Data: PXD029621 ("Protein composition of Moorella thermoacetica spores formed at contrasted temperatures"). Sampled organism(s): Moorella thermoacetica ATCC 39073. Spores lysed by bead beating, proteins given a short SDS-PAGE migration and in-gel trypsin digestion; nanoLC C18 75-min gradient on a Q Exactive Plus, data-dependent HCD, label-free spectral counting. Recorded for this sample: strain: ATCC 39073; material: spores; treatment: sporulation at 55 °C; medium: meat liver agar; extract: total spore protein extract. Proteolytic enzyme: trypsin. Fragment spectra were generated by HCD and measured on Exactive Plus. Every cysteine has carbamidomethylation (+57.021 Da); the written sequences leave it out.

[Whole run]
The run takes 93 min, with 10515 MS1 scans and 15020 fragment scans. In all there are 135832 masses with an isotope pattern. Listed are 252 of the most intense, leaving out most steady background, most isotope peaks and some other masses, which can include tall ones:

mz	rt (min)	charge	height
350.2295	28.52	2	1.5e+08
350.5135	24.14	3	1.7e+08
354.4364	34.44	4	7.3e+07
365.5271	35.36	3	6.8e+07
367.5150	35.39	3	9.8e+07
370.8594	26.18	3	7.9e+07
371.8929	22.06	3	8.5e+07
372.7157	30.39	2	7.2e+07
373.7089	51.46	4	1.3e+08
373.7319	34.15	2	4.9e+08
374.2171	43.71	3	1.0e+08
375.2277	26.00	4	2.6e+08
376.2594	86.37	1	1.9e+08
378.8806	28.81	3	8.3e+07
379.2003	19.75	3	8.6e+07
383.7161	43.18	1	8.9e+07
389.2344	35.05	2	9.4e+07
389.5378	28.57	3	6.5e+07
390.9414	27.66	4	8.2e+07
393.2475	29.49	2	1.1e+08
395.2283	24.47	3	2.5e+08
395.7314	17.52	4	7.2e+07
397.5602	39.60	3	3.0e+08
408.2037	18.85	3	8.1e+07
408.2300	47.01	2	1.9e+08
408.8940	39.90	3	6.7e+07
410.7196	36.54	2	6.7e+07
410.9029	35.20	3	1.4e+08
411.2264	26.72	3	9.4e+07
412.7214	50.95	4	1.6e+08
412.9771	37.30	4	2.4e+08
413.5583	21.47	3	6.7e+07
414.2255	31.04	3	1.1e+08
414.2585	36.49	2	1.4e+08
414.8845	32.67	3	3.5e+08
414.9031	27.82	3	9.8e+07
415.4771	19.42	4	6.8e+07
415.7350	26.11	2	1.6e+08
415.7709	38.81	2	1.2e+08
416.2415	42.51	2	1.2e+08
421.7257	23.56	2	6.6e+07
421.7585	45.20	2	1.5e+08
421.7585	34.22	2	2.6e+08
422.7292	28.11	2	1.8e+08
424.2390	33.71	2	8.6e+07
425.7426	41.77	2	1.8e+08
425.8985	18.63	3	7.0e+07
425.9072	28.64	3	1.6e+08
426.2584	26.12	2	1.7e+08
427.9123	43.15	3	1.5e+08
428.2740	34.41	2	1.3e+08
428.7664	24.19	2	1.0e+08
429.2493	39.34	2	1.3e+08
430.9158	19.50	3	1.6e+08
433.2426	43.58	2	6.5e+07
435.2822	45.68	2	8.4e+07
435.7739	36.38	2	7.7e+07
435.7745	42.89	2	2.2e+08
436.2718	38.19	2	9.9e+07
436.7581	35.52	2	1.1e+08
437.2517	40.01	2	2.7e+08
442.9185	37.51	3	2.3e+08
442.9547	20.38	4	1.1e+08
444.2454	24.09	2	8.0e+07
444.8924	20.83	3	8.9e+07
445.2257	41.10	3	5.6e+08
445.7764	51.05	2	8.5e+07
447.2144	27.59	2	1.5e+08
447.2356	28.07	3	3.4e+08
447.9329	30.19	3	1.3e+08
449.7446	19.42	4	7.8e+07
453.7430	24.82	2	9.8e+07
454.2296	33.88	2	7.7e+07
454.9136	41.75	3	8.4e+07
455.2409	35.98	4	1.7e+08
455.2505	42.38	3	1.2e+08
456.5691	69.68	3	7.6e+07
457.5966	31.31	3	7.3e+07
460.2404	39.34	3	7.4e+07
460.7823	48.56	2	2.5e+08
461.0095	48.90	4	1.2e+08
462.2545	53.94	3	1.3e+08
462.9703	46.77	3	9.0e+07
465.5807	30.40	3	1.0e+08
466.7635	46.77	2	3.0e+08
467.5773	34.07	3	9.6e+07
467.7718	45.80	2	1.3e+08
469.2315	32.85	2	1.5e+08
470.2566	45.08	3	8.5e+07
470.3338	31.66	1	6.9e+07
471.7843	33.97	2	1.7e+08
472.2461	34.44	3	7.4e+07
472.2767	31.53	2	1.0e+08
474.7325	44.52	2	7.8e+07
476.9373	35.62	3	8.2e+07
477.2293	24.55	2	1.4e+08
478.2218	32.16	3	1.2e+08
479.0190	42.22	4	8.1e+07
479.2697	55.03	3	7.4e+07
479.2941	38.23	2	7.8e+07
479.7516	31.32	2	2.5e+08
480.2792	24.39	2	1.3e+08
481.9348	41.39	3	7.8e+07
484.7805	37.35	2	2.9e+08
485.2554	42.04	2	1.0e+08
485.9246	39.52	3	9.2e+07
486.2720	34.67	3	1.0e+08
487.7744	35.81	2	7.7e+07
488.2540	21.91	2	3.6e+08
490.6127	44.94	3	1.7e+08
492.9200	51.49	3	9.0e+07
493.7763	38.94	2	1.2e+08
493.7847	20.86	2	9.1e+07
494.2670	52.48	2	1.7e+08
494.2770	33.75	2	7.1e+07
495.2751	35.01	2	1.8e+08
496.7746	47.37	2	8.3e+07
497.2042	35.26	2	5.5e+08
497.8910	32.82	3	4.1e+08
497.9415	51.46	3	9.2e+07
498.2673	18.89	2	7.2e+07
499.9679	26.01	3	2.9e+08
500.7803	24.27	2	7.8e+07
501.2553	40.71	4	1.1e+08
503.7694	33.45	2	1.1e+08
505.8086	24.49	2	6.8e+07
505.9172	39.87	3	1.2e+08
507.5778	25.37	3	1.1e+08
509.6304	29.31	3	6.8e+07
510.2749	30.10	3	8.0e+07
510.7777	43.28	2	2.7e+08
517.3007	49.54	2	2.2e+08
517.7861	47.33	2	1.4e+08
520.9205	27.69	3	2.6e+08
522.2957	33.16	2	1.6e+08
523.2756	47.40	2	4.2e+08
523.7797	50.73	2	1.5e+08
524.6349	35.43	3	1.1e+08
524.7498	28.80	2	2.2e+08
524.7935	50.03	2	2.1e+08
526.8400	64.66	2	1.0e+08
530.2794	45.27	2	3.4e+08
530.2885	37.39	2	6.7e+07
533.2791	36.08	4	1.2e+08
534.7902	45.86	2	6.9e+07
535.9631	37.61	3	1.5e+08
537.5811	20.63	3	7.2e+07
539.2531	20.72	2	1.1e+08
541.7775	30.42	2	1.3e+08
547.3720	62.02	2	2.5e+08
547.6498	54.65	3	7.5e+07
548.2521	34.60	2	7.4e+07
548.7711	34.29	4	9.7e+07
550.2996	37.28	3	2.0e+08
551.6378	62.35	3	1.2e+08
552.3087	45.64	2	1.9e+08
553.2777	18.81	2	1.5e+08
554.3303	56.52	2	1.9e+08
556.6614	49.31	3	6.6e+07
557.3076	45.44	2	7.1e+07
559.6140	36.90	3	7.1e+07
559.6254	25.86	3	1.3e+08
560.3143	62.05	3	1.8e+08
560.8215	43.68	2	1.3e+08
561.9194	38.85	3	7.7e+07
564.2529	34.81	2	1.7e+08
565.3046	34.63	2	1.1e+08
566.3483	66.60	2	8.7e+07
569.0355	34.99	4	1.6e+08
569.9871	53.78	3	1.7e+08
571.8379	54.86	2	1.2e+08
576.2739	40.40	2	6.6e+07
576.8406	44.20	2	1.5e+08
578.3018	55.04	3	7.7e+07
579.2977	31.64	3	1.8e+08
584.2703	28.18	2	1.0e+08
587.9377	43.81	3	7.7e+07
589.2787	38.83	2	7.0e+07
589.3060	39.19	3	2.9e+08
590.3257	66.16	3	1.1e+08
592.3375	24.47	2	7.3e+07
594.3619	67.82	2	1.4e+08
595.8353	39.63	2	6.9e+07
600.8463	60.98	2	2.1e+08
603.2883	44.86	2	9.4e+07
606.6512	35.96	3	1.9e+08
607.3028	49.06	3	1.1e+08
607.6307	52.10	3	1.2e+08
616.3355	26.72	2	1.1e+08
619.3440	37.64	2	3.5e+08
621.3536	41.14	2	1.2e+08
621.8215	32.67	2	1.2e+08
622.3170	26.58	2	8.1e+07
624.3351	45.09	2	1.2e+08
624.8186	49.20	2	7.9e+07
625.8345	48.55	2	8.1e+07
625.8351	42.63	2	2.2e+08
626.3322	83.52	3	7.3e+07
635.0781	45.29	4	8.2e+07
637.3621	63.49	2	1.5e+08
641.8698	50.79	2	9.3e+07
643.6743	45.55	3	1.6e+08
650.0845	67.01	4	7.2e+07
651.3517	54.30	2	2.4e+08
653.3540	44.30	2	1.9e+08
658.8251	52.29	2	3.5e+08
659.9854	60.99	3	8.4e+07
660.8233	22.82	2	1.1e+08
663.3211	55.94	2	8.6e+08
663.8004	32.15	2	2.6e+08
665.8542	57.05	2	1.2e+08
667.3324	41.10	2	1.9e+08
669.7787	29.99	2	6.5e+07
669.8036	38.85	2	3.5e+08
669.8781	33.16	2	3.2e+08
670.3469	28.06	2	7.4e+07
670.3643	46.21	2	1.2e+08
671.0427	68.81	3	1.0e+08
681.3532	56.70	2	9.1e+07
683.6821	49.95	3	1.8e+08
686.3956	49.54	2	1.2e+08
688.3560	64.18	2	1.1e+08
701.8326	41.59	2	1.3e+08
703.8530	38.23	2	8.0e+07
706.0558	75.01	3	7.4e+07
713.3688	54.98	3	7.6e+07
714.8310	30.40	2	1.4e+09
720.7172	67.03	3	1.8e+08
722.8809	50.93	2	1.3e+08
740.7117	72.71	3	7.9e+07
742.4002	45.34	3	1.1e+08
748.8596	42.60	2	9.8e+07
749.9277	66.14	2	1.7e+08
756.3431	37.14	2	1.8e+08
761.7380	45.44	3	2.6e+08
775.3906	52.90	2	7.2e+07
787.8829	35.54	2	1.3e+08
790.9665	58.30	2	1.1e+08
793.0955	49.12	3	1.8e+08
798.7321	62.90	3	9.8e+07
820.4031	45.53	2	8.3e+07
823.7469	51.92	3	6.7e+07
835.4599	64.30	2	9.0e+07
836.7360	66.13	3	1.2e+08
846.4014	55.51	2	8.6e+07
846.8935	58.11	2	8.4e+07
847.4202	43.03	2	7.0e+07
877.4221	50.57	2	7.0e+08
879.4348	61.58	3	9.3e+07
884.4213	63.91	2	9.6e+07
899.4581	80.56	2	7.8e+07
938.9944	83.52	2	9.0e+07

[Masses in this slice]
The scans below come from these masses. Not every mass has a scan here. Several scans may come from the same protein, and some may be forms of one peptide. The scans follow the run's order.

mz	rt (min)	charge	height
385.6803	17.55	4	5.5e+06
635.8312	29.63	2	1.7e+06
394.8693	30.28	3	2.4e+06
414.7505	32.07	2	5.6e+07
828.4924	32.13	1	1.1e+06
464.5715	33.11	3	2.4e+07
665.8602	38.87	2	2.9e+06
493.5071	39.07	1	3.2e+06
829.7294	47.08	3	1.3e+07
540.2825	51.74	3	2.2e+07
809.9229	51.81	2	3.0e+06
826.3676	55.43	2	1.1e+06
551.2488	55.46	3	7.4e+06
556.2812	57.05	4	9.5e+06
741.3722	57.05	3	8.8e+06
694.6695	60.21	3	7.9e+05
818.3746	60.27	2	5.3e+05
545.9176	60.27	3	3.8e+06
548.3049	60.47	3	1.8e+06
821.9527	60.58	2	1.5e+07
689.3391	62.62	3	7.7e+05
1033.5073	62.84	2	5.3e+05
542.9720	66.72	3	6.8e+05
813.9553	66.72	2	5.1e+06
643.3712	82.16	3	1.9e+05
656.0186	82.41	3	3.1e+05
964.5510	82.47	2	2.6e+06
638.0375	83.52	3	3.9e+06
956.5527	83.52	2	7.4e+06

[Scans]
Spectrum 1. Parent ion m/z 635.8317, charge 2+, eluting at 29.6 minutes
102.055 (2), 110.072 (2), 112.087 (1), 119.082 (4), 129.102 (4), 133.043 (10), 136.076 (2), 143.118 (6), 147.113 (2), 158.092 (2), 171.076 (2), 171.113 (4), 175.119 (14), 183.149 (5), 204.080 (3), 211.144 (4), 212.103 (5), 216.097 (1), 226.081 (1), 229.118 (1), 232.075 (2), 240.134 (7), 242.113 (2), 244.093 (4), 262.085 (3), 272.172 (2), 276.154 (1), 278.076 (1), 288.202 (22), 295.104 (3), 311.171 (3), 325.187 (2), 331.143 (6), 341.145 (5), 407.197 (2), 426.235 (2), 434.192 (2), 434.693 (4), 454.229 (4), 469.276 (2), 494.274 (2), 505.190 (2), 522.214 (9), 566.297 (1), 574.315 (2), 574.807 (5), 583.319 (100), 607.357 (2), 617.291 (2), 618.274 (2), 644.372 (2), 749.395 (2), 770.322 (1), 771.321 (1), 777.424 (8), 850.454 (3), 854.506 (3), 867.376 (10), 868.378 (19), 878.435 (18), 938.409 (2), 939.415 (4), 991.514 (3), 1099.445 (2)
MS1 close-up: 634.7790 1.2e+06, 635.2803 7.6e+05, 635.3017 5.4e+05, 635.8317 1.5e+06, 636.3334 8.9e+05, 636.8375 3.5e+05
What each peak is: y1 +R 175.119 | y2 +L 288.202 | b7 771.321 | y1-NH3 158.092 | y9-H2O 991.514 | imm(E) 102.055 | imm(H) 110.072 | imm(R-NH3) 112.087
Hits: {"NFDHAGEVLLR": 0.25, "anything else": 0.75}
Source protein: NTE family protein RssA (rssA_2, A0A1J5NJP1, Neomoorella thermoacetica), if the peptide is right
Probably mixed in: GLCAPGCAGYSR, 2+, precursor 634.78. Ions: b2 171.113 | b3 331.143 | y7 770.322 | y8 867.376 | y9 938.409

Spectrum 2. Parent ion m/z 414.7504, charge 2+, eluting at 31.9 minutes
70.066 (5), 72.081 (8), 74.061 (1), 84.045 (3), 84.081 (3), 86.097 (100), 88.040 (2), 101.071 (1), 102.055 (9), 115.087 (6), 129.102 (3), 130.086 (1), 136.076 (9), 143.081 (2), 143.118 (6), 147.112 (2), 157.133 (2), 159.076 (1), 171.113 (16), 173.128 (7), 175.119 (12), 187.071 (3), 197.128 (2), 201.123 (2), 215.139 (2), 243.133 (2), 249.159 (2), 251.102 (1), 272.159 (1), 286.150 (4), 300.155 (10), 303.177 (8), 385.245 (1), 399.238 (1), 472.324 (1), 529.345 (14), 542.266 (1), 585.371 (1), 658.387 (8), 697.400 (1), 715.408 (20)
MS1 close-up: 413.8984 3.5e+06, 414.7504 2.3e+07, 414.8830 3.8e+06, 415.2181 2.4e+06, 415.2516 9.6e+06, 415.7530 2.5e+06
What each peak is: y1 +R 175.119 | y2 +Q 303.177 | y4 +LI 529.345 | y5 +E 658.387 | y6 +G 715.408 | b2 +LG 171.113 | b3 +E 300.155 | y2-NH3 286.150 | y3-NH3 399.238 | y6-H2O 697.400 | a2 143.118 | a3 272.159 | internal GE-CO 159.076 | internal GE 187.071 | internal EL-CO 215.139 | internal EL 243.133 | imm(E-H2O) 84.045 | imm(L/I) 86.097 | imm(Q) 101.071 | imm(E) 102.055
Hits: {"LGELIQR": 0.99}
Source protein: Dissimilatory sulfite reductase alpha subunit (Moth_1601, Q2RI32)

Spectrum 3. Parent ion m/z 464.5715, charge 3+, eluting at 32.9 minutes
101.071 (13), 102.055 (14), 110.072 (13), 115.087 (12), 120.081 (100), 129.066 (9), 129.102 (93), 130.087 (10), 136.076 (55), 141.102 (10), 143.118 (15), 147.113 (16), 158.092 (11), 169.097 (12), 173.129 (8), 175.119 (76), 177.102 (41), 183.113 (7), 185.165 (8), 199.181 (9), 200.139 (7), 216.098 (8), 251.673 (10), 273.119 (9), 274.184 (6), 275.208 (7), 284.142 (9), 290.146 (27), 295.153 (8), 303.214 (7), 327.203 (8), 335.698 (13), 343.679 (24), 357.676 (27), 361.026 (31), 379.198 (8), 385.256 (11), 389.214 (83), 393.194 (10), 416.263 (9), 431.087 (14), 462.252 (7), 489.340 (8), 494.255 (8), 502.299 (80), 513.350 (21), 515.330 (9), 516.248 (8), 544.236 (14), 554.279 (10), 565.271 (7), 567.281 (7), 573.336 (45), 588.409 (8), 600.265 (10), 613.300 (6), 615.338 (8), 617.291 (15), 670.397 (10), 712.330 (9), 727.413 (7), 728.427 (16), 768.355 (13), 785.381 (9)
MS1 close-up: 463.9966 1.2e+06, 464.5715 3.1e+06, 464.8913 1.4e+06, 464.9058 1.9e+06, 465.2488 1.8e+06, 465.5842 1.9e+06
What each peak is: -
Hits: not identified

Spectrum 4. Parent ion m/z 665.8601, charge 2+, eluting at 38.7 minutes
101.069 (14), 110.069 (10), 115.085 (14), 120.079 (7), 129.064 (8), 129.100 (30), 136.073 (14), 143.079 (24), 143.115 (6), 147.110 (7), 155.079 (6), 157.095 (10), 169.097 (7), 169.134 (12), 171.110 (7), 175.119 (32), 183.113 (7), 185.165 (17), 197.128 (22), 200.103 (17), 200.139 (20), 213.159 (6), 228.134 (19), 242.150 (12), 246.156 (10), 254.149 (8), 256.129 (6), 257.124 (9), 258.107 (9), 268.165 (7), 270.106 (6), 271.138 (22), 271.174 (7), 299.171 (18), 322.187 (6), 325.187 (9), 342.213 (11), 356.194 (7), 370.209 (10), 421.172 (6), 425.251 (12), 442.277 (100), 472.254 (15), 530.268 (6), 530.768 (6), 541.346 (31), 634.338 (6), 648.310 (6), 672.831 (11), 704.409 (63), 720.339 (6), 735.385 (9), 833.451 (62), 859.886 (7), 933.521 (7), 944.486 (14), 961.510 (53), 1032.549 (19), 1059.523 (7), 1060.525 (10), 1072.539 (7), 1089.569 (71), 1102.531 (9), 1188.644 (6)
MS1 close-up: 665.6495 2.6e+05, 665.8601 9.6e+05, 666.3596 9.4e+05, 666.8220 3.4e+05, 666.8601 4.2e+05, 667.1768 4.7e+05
What each peak is: y1 +R 175.119 | y2 +A 246.156 | y4 +PV 442.277 | y5 +V 541.346 | y6 +Y 704.409 | y7 +E 833.451 | y8 +Q 961.510 | y9 +A 1032.549 | y10 +G 1089.569 | y11 +V 1188.644 | b2 +AA 143.079 | b3 +V 242.150 | b4 +G 299.171 | b5 +A 370.209 | y4-NH3 425.251 | y8-NH3 944.486 | y8-H2O²⁺ 472.254 | y10-NH3 1072.539 | a2 115.085 | a5 342.213 | internal VP-CO 169.134 | internal VP 197.128 | internal AQ 200.103 | internal AVG 228.134 | internal GAQ 257.124 | internal QE 258.107 | internal PVA 268.165 | internal VGAQ 356.194 | internal QEY 421.172 | imm(Y) 136.073
Hits: {"AAVGAQEYVPVAR": 0.99}
Source protein: RNA methyltransferase TrmH, group 3 (Moth_2481, Q2RFM6)

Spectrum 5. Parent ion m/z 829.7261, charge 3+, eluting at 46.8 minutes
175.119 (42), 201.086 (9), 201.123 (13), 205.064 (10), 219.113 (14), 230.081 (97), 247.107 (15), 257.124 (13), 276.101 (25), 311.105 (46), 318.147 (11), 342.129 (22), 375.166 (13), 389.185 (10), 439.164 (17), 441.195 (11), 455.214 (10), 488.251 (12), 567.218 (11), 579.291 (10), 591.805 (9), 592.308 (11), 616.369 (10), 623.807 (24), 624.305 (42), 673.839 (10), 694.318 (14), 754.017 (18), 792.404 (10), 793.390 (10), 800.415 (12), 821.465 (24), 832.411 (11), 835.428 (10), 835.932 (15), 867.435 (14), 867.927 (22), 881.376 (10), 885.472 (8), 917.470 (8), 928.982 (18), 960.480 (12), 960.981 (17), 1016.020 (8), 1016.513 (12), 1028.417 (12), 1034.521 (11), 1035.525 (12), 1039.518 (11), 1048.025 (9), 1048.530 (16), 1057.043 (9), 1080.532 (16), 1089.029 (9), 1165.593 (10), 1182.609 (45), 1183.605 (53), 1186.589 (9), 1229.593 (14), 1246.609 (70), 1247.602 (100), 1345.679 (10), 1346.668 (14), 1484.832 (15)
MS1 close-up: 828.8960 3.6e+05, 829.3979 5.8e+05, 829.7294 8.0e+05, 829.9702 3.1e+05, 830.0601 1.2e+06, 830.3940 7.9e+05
What each peak is: -
Hits: unidentified

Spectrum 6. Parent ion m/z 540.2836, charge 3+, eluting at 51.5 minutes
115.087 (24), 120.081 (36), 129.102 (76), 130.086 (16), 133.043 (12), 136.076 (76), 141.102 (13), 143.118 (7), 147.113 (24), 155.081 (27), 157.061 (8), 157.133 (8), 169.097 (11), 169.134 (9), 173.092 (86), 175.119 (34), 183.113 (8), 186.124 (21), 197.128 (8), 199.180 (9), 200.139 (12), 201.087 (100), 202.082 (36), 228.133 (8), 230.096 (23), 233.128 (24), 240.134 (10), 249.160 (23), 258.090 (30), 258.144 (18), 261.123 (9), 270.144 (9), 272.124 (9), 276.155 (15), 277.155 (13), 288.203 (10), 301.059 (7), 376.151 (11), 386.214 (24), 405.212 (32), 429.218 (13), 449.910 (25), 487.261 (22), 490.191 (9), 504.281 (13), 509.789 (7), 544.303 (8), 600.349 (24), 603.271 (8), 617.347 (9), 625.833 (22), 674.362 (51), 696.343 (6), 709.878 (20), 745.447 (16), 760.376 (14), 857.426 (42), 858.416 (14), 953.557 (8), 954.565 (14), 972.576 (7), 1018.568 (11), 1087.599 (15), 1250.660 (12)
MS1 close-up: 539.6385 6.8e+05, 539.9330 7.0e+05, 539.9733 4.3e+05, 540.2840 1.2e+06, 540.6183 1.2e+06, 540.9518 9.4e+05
What each peak is: y1 +K 147.113 | y2 +E 276.155 | y5 +ELV 617.347 | y6 +K 745.447 | y8 +NI 972.576 | y9 +D 1087.599 | y9²⁺ 544.303 | y10 +Y 1250.660 | y10²⁺ 625.833 | y11²⁺ +P 674.362 | y11³⁺ 449.910 | y12²⁺ +A 709.878 | b2 +AE 201.087 | b3 +A 272.124 | y1-H2O 129.102 | y1-NH3 130.086 | y2-H2O 258.144 | y8-H2O 954.565 | a2 173.092 | internal PYD 376.151 | internal PYDN 490.191 | imm(Y) 136.076
Hits: {"AEAPYDNIKELVEK": 0.99}
Source protein: Dissimilatory sulfite reductase alpha subunit (Moth_1601, Q2RI32)

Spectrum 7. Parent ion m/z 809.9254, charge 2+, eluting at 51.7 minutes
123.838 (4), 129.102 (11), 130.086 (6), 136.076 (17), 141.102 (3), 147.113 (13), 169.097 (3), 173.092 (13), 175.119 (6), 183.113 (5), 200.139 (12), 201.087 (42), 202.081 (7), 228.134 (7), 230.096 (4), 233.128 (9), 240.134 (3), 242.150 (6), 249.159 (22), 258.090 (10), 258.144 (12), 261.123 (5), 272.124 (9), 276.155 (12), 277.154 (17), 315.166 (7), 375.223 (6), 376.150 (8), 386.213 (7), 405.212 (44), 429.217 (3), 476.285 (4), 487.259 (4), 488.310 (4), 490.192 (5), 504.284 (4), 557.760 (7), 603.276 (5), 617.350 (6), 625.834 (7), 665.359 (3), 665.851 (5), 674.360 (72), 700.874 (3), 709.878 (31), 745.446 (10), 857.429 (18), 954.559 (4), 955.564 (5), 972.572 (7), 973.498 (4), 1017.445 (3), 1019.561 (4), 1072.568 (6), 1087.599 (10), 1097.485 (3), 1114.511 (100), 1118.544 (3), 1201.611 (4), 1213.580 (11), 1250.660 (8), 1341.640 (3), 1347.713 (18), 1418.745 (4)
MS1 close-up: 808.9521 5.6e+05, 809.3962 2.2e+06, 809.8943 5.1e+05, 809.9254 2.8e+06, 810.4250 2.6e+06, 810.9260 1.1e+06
Same neutral mass as scan 6, at another charge and at about the same time. The peaks in common include scan 6's y5, y6, y8, y9, y10, y10²⁺, y11²⁺ and y12²⁺.
What each peak is: y1 +K 147.113 | y2 +E 276.155 | y3 +V 375.223 | y4 +L 488.310 | y5 +E 617.350 | y6 +K 745.446 | y8 +NI 972.572 | y9 +D 1087.599 | y10 +Y 1250.660 | y10²⁺ 625.834 | y11 +P 1347.713 | y11²⁺ 674.360 | y12 +A 1418.745 | y12²⁺ 709.878 | b2 +AE 201.087 | b3 +A 272.124 | y1-H2O 129.102 | y1-NH3 130.086 | y2-H2O 258.144 | y8-H2O 954.559 | y11-H2O²⁺ 665.359 | y11-NH3²⁺ 665.851 | y12-H2O²⁺ 700.874 | b10-NH3 1114.511 | b10-NH3²⁺ 557.760 | a2 173.092 | internal AP-CO 141.102 | internal AP 169.097 | internal NI-CO 200.139 | internal NI 228.134 | internal PY-CO 233.128 | internal PY 261.123 | internal PYD 376.150 | internal PYDN 490.192 | internal PYDNI 603.276 | imm(Y) 136.076
Hits: {"AEAPYDNIKELVEK": 0.90}
Source protein: Dissimilatory sulfite reductase alpha subunit (Moth_1601, Q2RI32)

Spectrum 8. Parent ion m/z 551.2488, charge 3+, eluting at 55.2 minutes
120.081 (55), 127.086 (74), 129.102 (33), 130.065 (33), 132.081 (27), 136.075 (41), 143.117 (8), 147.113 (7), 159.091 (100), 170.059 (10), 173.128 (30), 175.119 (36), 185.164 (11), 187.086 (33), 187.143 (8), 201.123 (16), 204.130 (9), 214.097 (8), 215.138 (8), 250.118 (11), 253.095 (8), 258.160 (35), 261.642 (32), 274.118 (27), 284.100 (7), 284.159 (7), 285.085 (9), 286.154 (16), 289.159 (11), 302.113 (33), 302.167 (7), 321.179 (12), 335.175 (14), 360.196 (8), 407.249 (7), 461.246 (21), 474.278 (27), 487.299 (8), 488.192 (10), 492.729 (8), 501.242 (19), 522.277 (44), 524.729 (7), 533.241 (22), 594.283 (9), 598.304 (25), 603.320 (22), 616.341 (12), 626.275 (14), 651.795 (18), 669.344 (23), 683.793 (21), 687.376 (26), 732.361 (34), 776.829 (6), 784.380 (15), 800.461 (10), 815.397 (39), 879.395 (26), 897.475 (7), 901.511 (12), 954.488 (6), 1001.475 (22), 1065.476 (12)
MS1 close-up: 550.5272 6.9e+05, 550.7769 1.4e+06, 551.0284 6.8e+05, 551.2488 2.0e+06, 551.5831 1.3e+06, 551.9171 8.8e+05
What each peak is: y1 +R 175.119 | y2 +N 289.159 | y4 +GK 474.278 | y5 +E 603.320 | y6 +E 732.361 | y7 +M(+15.99) 879.395 | y8 +W 1065.476 | y8²⁺ 533.241 | y9²⁺ +W 626.275 | y10²⁺ +D 683.793 | y11²⁺ +W 776.829 | b2 +VW 286.154 | y7-CH4SO 815.397 | y8-CH4SO 1001.475 | y8-CH4SO²⁺ 501.242 | y8-NH3²⁺ 524.729 | y9-CH4SO²⁺ 594.283 | y10-CH4SO²⁺ 651.795 | a2 258.160 | internal WDW 488.192 | imm(W) 159.091
Hits: {"VWDWWM(+15.99)EEGKNR": 0.99}
Source protein: Dissimilatory sulfite reductase alpha subunit (Moth_1601, Q2RI32)

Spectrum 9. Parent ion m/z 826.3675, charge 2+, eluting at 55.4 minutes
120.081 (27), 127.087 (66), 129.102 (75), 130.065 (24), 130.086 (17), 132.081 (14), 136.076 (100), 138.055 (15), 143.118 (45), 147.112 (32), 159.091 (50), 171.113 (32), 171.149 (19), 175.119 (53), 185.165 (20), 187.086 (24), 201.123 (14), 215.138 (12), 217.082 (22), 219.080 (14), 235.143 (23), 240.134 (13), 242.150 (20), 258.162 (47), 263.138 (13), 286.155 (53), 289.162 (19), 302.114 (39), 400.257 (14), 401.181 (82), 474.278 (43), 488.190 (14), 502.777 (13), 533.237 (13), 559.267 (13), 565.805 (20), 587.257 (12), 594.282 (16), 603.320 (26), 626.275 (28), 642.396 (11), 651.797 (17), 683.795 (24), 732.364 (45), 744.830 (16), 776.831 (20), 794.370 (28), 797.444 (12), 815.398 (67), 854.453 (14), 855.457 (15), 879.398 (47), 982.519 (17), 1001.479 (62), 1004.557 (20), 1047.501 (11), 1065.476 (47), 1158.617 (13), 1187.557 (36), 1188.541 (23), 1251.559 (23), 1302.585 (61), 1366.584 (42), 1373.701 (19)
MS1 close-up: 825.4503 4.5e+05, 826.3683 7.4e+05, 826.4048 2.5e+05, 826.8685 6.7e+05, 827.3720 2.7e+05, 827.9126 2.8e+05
Same neutral mass as scan 8, in a different charge state and at about the same time. Recurring here: scan 8's y5, y6, y7, y8, y8²⁺, y9²⁺, y10²⁺ and y11²⁺.
What each peak is: y1 +R 175.119 | y2 +N 289.162 | y4 +GK 474.278 | y5 +E 603.320 | y6 +E 732.364 | y7 +M(+15.99) 879.398 | y8 +W 1065.476 | y8²⁺ 533.237 | y9 +W 1251.559 | y9²⁺ 626.275 | y10 +D 1366.584 | y10²⁺ 683.795 | y11²⁺ +W 776.831 | b2 +VW 286.155 | b3 +D 401.181 | b4 +W 587.257 | y7-CH4SO 815.398 | y8-CH4SO 1001.479 | y9-CH4SO 1187.557 | y9-CH4SO²⁺ 594.282 | y10-CH4SO 1302.585 | y10-CH4SO²⁺ 651.797 | a2 258.162 | a4 559.267 | precursor-CH4SO²⁺ 794.370 | internal WDW 488.190 | imm(W) 159.091
Hits: {"VWDWWM(+15.99)EEGKNR": 0.99}
Source protein: Dissimilatory sulfite reductase alpha subunit (Moth_1601, Q2RI32)

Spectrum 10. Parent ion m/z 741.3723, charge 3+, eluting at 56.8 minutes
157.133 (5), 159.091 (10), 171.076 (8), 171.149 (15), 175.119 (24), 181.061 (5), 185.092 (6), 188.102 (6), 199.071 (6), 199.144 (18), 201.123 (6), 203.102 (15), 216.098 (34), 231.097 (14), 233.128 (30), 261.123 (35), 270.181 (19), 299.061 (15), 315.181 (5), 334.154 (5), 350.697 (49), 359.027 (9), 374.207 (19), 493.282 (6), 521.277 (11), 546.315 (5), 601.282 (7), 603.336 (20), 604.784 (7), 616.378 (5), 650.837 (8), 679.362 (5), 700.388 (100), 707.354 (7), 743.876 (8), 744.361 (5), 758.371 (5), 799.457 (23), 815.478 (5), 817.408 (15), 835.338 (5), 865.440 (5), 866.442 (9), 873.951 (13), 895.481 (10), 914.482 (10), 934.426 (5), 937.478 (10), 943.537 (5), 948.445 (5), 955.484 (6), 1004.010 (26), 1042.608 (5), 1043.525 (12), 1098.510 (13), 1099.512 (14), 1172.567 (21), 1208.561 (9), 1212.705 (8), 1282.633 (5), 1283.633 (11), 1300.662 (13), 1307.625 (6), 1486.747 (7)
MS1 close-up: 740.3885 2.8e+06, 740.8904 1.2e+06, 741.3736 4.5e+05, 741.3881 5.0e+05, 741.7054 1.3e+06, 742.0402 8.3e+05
What each peak is: y1 +R 175.119 | y4 +GWK 546.315 | y5 +G 603.336 | y6 +P 700.388 | y6²⁺ 350.697 | y7 +V 799.457 | y8 +D 914.482 | y9 +E 1043.525 | y10 +E 1172.567 | y11 +K 1300.662 | y11²⁺ 650.837 | y12 +W 1486.747 | y12²⁺ 743.876 | y13²⁺ +F 817.408 | y14²⁺ +I 873.951 | y15²⁺ +Y 955.484 | y16²⁺ +P 1004.010 | b2 +TN 216.098 | y11-NH3 1283.633 | y14-NH3²⁺ 865.440 | b2-NH3 199.071 | a2 188.102 | internal PY-CO 233.128 | internal PY 261.123 | internal WK 315.181 | internal FW 334.154 | internal PYI 374.207 | internal PYIF 521.277 | internal PYIFW 707.354 | imm(W) 159.091
Hits: {"TNPYIFWKEEDVPGGWKR": 0.99}
Source protein: Dissimilatory sulfite reductase alpha subunit (Moth_1601, Q2RI32)

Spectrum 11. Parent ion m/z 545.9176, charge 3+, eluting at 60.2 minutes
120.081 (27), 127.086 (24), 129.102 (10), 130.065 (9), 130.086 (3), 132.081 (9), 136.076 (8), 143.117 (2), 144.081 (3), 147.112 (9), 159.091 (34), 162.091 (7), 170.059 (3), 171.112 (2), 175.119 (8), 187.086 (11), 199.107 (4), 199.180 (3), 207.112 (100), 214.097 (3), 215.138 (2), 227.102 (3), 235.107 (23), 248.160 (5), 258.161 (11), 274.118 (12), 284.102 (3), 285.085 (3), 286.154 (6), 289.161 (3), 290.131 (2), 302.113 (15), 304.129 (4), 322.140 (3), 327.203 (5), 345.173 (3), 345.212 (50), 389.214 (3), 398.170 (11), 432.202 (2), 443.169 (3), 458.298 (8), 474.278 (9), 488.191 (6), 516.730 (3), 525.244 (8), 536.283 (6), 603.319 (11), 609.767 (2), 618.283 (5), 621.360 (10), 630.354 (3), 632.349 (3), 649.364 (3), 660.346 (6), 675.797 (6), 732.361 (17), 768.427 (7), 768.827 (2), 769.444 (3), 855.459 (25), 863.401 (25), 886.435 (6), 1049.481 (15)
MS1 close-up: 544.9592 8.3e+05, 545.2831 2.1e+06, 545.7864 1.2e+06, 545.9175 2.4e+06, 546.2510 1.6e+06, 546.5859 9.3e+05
Compared with scan 9, this peptide measures about 15.99 Da lighter. Recurring here: that scan's b2, y1, y2, y4, y5 and y6. Moved by the same mass, divided by the ion's charge: that scan's y7 to 863.401, y8 to 1049.481, y8²⁺ to 525.244, y9²⁺ to 618.283, y10²⁺ to 675.797.
What each peak is: y1 +R 175.119 | y2 +N 289.161 | y4 +GK 474.278 | y5 +E 603.319 | y6 +E 732.361 | y7 +M 863.401 | y7²⁺ 432.202 | y8 +W 1049.481 | y8²⁺ 525.244 | y9²⁺ +W 618.283 | y10²⁺ +D 675.797 | b2 +VW 286.154 | y8-NH3²⁺ 516.730 | y9-NH3²⁺ 609.767 | a2 258.161 | internal WDW 488.191 | imm(W) 159.091
Hits: {"VWDWWMEEGKNR": 0.99}
Source protein: Dissimilatory sulfite reductase alpha subunit (Moth_1601, Q2RI32)

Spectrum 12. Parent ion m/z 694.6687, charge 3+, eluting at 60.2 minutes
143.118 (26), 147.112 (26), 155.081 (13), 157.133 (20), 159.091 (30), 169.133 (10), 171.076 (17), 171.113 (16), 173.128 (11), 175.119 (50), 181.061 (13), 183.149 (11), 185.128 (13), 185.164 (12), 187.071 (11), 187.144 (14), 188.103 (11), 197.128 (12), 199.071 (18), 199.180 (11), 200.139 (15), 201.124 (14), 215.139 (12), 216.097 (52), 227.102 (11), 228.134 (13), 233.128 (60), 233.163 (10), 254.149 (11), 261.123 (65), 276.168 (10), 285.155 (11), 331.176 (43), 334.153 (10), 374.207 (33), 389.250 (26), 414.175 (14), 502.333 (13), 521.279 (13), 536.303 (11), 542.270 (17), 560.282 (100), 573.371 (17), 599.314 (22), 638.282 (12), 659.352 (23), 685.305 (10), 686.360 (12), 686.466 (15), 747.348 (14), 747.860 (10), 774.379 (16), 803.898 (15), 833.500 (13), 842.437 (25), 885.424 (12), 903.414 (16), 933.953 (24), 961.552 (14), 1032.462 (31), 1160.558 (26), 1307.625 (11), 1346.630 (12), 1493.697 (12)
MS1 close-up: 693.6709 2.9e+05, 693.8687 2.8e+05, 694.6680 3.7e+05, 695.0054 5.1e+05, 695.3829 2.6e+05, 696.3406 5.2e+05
What each peak is: y1 +K 147.112 | y5 560.282 | y6 +V 659.352 | y7 +D 774.379 | y8 +E 903.414 | y9 +E 1032.462 | y10 +K 1160.558 | y11 +W 1346.630 | y12 +F 1493.697 | y12²⁺ 747.348 | y13²⁺ +I 803.898 | y14²⁺ +Y 885.424 | y15²⁺ +P 933.953 | b2 +TN 216.097 | y2-H2O 331.176 | b2-NH3 199.071 | a2 188.103 | a3 285.155 | internal VPG 254.149 | internal PYI 374.207 | internal PGGW(+15.99) 414.175 | internal PYIF 521.279 | imm(W) 159.091
Hits: {"TNPYIFWKEEDVPGGW(+15.99)K": 0.40, "TNPYIFWKEEDVP(+15.99)GGWK": 0.30, "anything else": 0.30}
Source protein: Dissimilatory sulfite reductase alpha subunit (Moth_1601, Q2RI32), if the peptide is right

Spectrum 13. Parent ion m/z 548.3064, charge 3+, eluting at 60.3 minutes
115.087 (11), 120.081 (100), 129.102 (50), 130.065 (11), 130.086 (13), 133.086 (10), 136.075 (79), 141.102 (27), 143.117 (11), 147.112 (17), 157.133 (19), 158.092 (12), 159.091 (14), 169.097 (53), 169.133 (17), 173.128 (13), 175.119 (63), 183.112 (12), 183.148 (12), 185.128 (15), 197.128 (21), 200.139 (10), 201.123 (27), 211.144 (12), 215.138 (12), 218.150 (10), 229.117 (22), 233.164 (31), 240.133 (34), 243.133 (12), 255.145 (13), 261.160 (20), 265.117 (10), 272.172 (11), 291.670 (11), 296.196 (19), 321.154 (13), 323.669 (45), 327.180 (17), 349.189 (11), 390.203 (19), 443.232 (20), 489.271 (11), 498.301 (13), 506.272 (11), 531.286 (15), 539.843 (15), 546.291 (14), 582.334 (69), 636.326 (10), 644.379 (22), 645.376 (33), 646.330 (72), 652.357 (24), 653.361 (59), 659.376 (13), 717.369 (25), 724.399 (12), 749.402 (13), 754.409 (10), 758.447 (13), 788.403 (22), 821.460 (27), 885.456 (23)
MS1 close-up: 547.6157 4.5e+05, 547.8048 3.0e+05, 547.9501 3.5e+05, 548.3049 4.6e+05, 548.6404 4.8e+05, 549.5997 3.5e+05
What each peak is: y1 +R 175.119 | y5 646.330 | y5²⁺ 323.669 | y6 +A 717.369 | y7 +A 788.403 | y8 +P 885.456 | y8²⁺ 443.232 | b2 +FL 261.160 | b3 +E 390.203 | b4 +V 489.271 | b6 +IG 659.376 | b7 +V 758.447 | y1-NH3 158.092 | y5-CH4SO 582.334 | y5-CH4SO²⁺ 291.670 | y8-CH4SO 821.460 | a2 233.164 | internal PAA 240.133 | imm(F) 120.081
Hits: {"FLEVIGVPAAPQM(+15.99)VR": 0.99}
Source protein: Dissimilatory sulfite reductase alpha subunit (Moth_1601, Q2RI32)

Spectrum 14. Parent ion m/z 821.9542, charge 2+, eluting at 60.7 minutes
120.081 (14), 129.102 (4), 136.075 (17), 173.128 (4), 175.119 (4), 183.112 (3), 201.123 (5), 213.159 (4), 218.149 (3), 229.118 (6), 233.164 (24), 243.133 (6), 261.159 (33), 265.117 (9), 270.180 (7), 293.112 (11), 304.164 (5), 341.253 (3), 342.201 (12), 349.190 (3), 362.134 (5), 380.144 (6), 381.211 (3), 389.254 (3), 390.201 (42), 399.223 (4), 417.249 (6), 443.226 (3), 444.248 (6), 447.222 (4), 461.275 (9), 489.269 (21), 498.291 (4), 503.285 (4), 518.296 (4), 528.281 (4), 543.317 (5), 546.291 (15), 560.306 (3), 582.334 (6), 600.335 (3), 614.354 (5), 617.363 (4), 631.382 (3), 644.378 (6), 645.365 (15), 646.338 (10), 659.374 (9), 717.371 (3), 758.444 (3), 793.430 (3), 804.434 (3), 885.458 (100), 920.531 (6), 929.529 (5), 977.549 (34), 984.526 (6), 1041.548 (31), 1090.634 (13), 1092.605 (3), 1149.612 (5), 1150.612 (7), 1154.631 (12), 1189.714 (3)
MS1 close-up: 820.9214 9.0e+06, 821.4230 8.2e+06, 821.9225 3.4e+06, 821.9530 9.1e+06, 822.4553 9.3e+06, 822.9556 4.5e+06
The same neutral mass as scan 13, in a different charge state and at about the same time. Recurring here: that scan's b3, b4, b6, b7, y1, y5, y6 and y8.
What each peak is: y1 +R 175.119 | y5 646.338 | y6 +A 717.371 | y8 +PA 885.458 | y9 +V 984.526 | y10 +G 1041.548 | y11 +I 1154.631 | b2 +FL 261.159 | b3 +E 390.201 | b4 +V 489.269 | b6 +IG 659.374 | b7 +V 758.444 | y5-CH4SO 582.334 | y9-CH4SO 920.531 | y10-CH4SO 977.549 | y11-CH4SO 1090.634 | a2 233.164 | a4 461.275 | a6 631.382 | internal EV-CO 201.123 | internal VI 213.159 | internal EV 229.118 | internal LE 243.133 | internal VIG 270.180 | internal LEV 342.201 | internal EVIG 399.223 | imm(F) 120.081
Hits: {"FLEVIGVPAAPQM(+15.99)VR": 0.99}
Source protein: Dissimilatory sulfite reductase alpha subunit (Moth_1601, Q2RI32)

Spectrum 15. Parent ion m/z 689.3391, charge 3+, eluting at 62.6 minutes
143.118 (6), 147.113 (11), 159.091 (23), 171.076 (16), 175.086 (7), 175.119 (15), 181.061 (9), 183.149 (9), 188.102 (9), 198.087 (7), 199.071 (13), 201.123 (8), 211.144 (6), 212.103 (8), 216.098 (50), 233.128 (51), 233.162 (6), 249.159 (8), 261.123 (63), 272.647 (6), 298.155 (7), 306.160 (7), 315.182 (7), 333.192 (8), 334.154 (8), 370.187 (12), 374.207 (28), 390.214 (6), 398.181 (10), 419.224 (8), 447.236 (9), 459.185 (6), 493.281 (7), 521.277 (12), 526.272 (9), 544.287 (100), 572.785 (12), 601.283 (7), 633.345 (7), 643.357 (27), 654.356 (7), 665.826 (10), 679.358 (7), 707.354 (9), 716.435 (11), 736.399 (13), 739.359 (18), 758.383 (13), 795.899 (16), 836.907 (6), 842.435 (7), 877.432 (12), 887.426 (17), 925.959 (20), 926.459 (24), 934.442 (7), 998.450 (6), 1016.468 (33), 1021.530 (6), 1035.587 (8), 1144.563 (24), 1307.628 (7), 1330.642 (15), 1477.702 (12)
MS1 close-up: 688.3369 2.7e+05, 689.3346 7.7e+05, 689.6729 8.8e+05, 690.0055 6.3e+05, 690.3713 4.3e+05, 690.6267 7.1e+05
Relative to scan 10, the neutral mass is about 156.10 Da lighter. Shared peaks include that scan's b2. Shifted by that mass, divided by the ion's charge: that scan's y4 to 390.214 (y3 here), y5 to 447.236 (y4 here), y6 to 544.287 (y5 here), y6²⁺ to 272.647 (y5²⁺ here), y7 to 643.357 (y6 here).
What each peak is: y1 +K 147.113 | y2 +W 333.192 | y3 +G 390.214 | y4 +G 447.236 | y5 +P 544.287 | y5²⁺ 272.647 | y6 +V 643.357 | y7 +D 758.383 | y8 +E 887.426 | y9 +E 1016.468 | y10 +K 1144.563 | y10²⁺ 572.785 | y11 +W 1330.642 | y11²⁺ 665.826 | y12 +F 1477.702 | y12²⁺ 739.359 | y13²⁺ +I 795.899 | y14²⁺ +Y 877.432 | y15²⁺ +P 925.959 | b2 +TN 216.098 | y2-H2O 315.182 | y9-H2O 998.450 | b2-H2O 198.087 | b2-NH3 199.071 | b4-NH3 459.185 | a2 188.102 | internal NP 212.103 | internal PY-CO 233.128 | internal PY 261.123 | internal FW-CO 306.160 | internal FW 334.154 | internal PYI 374.207 | internal PGGW 398.181 | internal PYIF 521.277 | internal PYIFW 707.354 | imm(W) 159.091 | y15²⁺ isotope 926.459
Hits: {"TNPYIFWKEEDVPGGWK": 0.99}
Source protein: Dissimilatory sulfite reductase alpha subunit (Moth_1601, Q2RI32)

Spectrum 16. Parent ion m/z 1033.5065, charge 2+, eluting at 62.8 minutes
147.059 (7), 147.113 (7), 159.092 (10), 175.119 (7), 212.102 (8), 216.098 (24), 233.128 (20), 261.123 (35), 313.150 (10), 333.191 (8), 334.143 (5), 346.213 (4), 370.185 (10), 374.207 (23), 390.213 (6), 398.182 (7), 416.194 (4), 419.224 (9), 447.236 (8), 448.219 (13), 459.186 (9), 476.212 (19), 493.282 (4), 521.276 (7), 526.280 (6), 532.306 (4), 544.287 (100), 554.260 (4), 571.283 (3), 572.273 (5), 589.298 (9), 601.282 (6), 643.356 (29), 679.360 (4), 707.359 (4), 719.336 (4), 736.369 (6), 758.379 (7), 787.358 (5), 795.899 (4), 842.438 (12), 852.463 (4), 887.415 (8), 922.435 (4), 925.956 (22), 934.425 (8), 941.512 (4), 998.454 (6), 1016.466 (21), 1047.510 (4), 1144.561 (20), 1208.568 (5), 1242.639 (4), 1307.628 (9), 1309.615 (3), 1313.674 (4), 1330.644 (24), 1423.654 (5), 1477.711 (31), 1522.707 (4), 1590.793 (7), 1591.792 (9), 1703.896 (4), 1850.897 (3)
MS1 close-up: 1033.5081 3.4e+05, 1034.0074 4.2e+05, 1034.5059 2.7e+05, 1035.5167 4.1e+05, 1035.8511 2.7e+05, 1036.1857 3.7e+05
The same neutral mass as scan 15, in a different charge state and at about the same time. Recurring here: scan 15's y7, y8, y9, y10, y11, y12, y13²⁺ and y15²⁺.
What each peak is: y1 +K 147.113 | y2 +W 333.191 | y3 +G 390.213 | y4 +G 447.236 | y5 +P 544.287 | y6 +V 643.356 | y7 +D 758.379 | y8 +E 887.415 | y9 +E 1016.466 | y10 +K 1144.561 | y11 +W 1330.644 | y12 +F 1477.711 | y13 +I 1590.793 | y13²⁺ 795.899 | y15 +PY 1850.897 | y15²⁺ 925.956 | b2 +TN 216.098 | b3 +P 313.150 | b4 +Y 476.212 | b5 +I 589.298 | b6 +F 736.369 | b7 +W 922.435 | b11 1423.654 | b12 +V 1522.707 | y9-H2O 998.454 | b4-NH3 459.186 | b5-H2O 571.283 | b5-NH3 572.273 | b6-NH3 719.336 | a4 448.219 | internal NP 212.102 | internal PY-CO 233.128 | internal PY 261.123 | internal PYI 374.207 | internal PGGW 398.182 | internal PYIF 521.276 | internal PYIFW 707.359 | imm(W) 159.092 | y13 isotope 1591.792
Hits: {"TNPYIFWKEEDVPGGWK": 0.99}
Source protein: Dissimilatory sulfite reductase alpha subunit (Moth_1601, Q2RI32)

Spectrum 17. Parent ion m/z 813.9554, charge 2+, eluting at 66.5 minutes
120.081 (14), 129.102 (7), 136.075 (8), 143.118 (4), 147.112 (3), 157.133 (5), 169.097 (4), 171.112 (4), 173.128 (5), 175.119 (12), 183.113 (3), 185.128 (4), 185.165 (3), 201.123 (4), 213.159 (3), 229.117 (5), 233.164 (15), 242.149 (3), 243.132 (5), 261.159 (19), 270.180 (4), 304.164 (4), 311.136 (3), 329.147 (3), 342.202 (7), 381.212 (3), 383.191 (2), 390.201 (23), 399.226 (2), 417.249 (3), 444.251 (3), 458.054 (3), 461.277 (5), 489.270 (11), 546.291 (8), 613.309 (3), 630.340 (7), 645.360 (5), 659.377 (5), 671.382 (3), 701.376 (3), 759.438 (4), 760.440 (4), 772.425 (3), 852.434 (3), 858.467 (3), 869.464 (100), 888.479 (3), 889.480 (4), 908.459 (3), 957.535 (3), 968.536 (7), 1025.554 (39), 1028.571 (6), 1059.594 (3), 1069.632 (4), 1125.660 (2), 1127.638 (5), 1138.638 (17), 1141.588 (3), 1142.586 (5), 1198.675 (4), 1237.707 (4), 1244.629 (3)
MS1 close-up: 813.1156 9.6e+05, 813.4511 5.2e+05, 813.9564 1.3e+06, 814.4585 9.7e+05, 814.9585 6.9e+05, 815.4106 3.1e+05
Compared with scan 14, this peptide measures about 16.00 Da lighter. Recurring here: that scan's b2, b3, b4, b6 and y1. Shifted by that mass: that scan's y5 to 630.340, y6 to 701.376, y8 to 869.464, y9 to 968.536, y10 to 1025.554.
What each peak is: y1 +R 175.119 | y5 630.340 | y6 +A 701.376 | y8 +PA 869.464 | y9 +V 968.536 | y10 +G 1025.554 | y11 +I 1138.638 | y12 +V 1237.707 | b2 +FL 261.159 | b3 +E 390.201 | b4 +V 489.270 | b6 +IG 659.377 | y5-NH3 613.309 | y8-NH3 852.434 | a2 233.164 | a4 461.277 | internal IG-CO 143.118 | internal PA 169.097 | internal IG 171.112 | internal VI-CO 185.165 | internal EV-CO 201.123 | internal VI 213.159 | internal EV 229.117 | internal LE 243.132 | internal VIG 270.180 | internal LEV 342.202 | internal EVIG 399.226 | imm(F) 120.081
Hits: {"FLEVIGVPAAPQMVR": 0.99}
Source protein: Dissimilatory sulfite reductase alpha subunit (Moth_1601, Q2RI32)

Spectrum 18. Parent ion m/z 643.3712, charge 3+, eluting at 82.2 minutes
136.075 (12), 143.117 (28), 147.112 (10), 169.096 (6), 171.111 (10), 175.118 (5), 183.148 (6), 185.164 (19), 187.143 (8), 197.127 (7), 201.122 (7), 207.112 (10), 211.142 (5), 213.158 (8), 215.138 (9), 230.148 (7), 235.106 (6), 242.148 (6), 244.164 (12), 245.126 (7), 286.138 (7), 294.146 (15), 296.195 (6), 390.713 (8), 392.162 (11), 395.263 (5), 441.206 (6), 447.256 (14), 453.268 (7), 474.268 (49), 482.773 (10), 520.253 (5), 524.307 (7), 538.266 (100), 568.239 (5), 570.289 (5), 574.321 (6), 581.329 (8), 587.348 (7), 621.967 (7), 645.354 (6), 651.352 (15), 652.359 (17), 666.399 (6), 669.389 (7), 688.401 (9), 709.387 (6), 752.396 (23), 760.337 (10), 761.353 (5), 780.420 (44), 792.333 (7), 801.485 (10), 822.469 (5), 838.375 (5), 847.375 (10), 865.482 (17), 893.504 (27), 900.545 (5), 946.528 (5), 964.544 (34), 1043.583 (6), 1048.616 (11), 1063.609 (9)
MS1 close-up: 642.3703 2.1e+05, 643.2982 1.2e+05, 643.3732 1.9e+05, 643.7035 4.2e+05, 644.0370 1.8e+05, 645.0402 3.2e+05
What each peak is: y1 +K 147.112 | y2 +M(+15.99) 294.146 | y4 +PF 538.266 | y5 +I 651.352 | y6 +T 752.396 | y7 +L 865.482 | y8²⁺ +V 482.773 | b2 +AP 169.096 | b4 +IL 395.263 | b5 +E 524.307 | b6 +G 581.329 | b7 +A 652.359 | b8 +Q 780.420 | b9 +L 893.504 | b10 +A 964.544 | b11 +V 1063.609 | y2-CH4SO 230.148 | y4-H2O 520.253 | y5-CH4SO 587.348 | y6-CH4SO 688.401 | y7-CH4SO 801.485 | y8-CH4SO 900.545 | y8-NH3²⁺ 474.268 | b10-H2O 946.528 | internal AV-CO 143.117 | internal AV 171.111 | internal PI-CO 183.148 | internal VL-CO 185.164 | internal LT-CO 187.143 | internal LT-H2O 197.127 | internal PI 211.142 | internal VL 213.158 | internal LT 215.138 | internal QL 242.148 | internal PF 245.126 | internal PFM(+15.99) 392.162 | internal PILE 453.268
Hits: {"APILEGAQLAVLTIPFM(+15.99)K": 0.99}
Source protein: Dissimilatory sulfite reductase alpha subunit (Moth_1601, Q2RI32)

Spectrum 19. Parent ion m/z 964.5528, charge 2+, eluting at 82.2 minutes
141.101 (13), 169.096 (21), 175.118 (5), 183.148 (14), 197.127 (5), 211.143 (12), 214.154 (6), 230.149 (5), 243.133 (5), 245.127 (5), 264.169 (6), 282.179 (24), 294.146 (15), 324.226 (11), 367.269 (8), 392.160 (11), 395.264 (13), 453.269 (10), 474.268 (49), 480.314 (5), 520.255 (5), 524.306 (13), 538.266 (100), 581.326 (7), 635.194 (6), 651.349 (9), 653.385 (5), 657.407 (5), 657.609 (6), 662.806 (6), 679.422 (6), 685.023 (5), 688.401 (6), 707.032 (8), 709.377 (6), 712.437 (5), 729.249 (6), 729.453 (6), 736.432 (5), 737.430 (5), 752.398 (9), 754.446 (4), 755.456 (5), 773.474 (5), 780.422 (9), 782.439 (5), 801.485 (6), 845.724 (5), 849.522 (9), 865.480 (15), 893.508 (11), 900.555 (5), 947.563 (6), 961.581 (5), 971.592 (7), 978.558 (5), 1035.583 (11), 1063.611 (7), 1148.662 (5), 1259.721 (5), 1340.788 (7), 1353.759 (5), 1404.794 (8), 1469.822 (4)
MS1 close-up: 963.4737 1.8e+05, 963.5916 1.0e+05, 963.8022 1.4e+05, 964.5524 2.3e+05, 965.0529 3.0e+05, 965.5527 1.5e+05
The same neutral mass as scan 18, at another charge and at about the same time. Recurring here: that scan's b8, b9, b11, y2, y4, y5, y6 and y7.
What each peak is: y2 +M(+15.99)K 294.146 | y4 +PF 538.266 | y5 +I 651.349 | y6 +T 752.398 | y7 +L 865.480 | y9 +AV 1035.583 | y10 +L 1148.662 | y13 +GAQ 1404.794 | b2 +AP 169.096 | b3 +I 282.179 | b4 +L 395.264 | b5 +E 524.306 | b6 +G 581.326 | b8 +AQ 780.422 | b9 +L 893.508 | b11 +AV 1063.611 | y2-CH4SO 230.149 | y4-CH4SO 474.268 | y4-H2O 520.255 | y6-CH4SO 688.401 | y7-CH4SO 801.485 | y8-CH4SO 900.555 | y9-CH4SO 971.592 | y13-CH4SO 1340.788 | y14-CH4SO 1469.822 | b3-H2O 264.169 | b13-H2O 1259.721 | a2 141.101 | a4 367.269 | internal PI-CO 183.148 | internal PI 211.143 | internal LE 243.133 | internal PF 245.127 | internal PIL 324.226 | internal PFM(+15.99) 392.160 | internal PILE 453.269
Hits: {"APILEGAQLAVLTIPFM(+15.99)K": 0.99}
Source protein: Dissimilatory sulfite reductase alpha subunit (Moth_1601, Q2RI32)

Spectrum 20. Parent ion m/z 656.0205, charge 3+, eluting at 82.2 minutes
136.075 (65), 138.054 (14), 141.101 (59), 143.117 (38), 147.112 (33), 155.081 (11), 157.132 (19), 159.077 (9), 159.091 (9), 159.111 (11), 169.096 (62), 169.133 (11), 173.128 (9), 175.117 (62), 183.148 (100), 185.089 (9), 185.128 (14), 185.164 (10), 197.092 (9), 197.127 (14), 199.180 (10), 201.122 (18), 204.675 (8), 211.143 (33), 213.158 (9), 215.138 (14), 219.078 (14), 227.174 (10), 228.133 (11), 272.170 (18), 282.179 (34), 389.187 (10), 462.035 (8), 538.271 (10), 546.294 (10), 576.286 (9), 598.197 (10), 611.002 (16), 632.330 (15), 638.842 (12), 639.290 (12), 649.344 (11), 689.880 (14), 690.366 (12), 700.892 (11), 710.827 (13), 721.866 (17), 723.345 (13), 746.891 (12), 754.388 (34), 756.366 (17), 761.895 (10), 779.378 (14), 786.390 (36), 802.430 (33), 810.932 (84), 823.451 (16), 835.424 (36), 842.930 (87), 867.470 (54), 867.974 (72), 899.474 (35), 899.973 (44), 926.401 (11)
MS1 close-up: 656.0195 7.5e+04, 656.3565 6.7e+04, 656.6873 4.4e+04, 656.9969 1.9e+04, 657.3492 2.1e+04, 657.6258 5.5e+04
What each peak is: -
Hits: not identified

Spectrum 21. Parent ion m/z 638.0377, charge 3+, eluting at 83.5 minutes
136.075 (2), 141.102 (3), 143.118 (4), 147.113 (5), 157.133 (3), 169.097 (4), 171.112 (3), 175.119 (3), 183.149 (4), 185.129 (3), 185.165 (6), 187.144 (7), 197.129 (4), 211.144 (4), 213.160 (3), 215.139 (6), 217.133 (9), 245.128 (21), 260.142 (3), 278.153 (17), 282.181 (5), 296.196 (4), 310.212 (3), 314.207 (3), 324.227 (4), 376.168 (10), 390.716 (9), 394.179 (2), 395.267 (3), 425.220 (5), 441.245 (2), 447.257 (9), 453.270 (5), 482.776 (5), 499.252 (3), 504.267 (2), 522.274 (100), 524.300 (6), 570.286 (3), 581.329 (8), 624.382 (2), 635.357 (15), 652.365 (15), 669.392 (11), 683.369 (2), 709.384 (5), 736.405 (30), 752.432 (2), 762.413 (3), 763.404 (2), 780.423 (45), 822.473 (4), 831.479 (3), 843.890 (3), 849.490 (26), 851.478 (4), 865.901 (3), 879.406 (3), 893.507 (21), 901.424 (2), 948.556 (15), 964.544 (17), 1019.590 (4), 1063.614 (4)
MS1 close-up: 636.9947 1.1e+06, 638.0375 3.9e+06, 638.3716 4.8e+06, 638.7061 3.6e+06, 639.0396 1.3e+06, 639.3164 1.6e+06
Against scan 19, this peptide measures about 16.00 Da lighter. The peaks in common include scan 19's b2, b3, b4, b6, b8, b9 and b11. Shifted by that mass: that scan's y2 to 278.153, y4 to 522.274, y5 to 635.357, y6 to 736.405, y7 to 849.490.
What each peak is: y1 +K 147.113 | y2 +M 278.153 | y3 +F 425.220 | y4 +P 522.274 | y5 +I 635.357 | y6 +T 736.405 | y7 +L 849.490 | y8 +V 948.556 | y9 +A 1019.590 | b2 +AP 169.097 | b3 +I 282.181 | b4 +L 395.267 | b6 +EG 581.329 | b7 +A 652.365 | b8 +Q 780.423 | b9 +L 893.507 | b10 +A 964.544 | b11 +V 1063.614 | y2-H2O 260.142 | y4-H2O 504.267 | y7-H2O 831.479 | b8-H2O 762.413 | b8-NH3 763.404 | a2 141.102 | a8 752.432 | internal AV-CO 143.118 | internal LA-CO 157.133 | internal AV 171.112 | internal PI-CO 183.149 | internal LA 185.129 | internal VL-CO 185.165 | internal LT-CO 187.144 | internal LT-H2O 197.129 | internal PI 211.144 | internal VL 213.160 | internal LT 215.139 | internal PF-CO 217.133 | internal PF 245.128 | internal VLT-H2O 296.196 | internal VLT 314.207 | internal PIL 324.227 | internal PFM 376.168 | internal PILE 453.270
Hits: {"APILEGAQLAVLTIPFMK": 0.98}
Source protein: Dissimilatory sulfite reductase alpha subunit (Moth_1601, Q2RI32)

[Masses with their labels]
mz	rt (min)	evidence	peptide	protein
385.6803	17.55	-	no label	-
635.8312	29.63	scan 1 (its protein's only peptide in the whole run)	NFDHAGEVLLR (only a guess)	NTE family protein RssA (A0A1J5NJP1), if the peptide is right (rests on one peptide)
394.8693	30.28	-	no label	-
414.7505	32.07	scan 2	LGELIQR	Dissimilatory sulfite reductase alpha subunit (Q2RI32)
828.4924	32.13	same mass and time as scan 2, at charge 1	LGELIQR	Dissimilatory sulfite reductase alpha subunit (Q2RI32)
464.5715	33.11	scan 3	no label	-
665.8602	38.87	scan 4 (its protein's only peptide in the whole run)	AAVGAQEYVPVAR	RNA methyltransferase TrmH, group 3 (Q2RFM6) (rests on one peptide)
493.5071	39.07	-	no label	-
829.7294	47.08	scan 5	no label	-
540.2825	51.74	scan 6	AEAPYDNIKELVEK	Dissimilatory sulfite reductase alpha subunit (Q2RI32)
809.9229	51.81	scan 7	AEAPYDNIKELVEK	Dissimilatory sulfite reductase alpha subunit (Q2RI32)
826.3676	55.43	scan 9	VWDWWM(+15.99)EEGKNR	Dissimilatory sulfite reductase alpha subunit (Q2RI32)
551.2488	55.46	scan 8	VWDWWM(+15.99)EEGKNR	Dissimilatory sulfite reductase alpha subunit (Q2RI32)
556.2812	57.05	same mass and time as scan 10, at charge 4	TNPYIFWKEEDVPGGWKR	Dissimilatory sulfite reductase alpha subunit (Q2RI32)
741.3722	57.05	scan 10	TNPYIFWKEEDVPGGWKR	Dissimilatory sulfite reductase alpha subunit (Q2RI32)
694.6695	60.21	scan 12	TNPYIFWKEEDVPGGW(+15.99)K (only a guess)	Dissimilatory sulfite reductase alpha subunit (Q2RI32), if the peptide is right
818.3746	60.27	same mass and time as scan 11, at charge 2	VWDWWMEEGKNR	Dissimilatory sulfite reductase alpha subunit (Q2RI32)
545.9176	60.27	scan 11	VWDWWMEEGKNR	Dissimilatory sulfite reductase alpha subunit (Q2RI32)
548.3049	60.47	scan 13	FLEVIGVPAAPQM(+15.99)VR	Dissimilatory sulfite reductase alpha subunit (Q2RI32)
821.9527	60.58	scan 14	FLEVIGVPAAPQM(+15.99)VR	Dissimilatory sulfite reductase alpha subunit (Q2RI32)
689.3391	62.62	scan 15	TNPYIFWKEEDVPGGWK	Dissimilatory sulfite reductase alpha subunit (Q2RI32)
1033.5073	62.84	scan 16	TNPYIFWKEEDVPGGWK	Dissimilatory sulfite reductase alpha subunit (Q2RI32)
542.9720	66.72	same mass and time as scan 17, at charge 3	FLEVIGVPAAPQMVR	Dissimilatory sulfite reductase alpha subunit (Q2RI32)
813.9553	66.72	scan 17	FLEVIGVPAAPQMVR	Dissimilatory sulfite reductase alpha subunit (Q2RI32)
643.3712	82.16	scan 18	APILEGAQLAVLTIPFM(+15.99)K	Dissimilatory sulfite reductase alpha subunit (Q2RI32)
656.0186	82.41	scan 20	no label	-
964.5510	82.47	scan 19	APILEGAQLAVLTIPFM(+15.99)K	Dissimilatory sulfite reductase alpha subunit (Q2RI32)
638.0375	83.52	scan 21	APILEGAQLAVLTIPFMK	Dissimilatory sulfite reductase alpha subunit (Q2RI32)
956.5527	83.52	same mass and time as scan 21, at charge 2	APILEGAQLAVLTIPFMK	Dissimilatory sulfite reductase alpha subunit (Q2RI32)

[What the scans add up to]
- Scans 2, 6, 7, 8, 9, 10, 11, 13, 14, 15, 16, 17, 18, 19 and 21: 7 peptides of Dissimilatory sulfite reductase alpha subunit (Moth_1601, Q2RI32). These scans cover residues 368-411, 414-420, 426-440 and 444-461 of its 472 residues. Scan 12 may belong here too.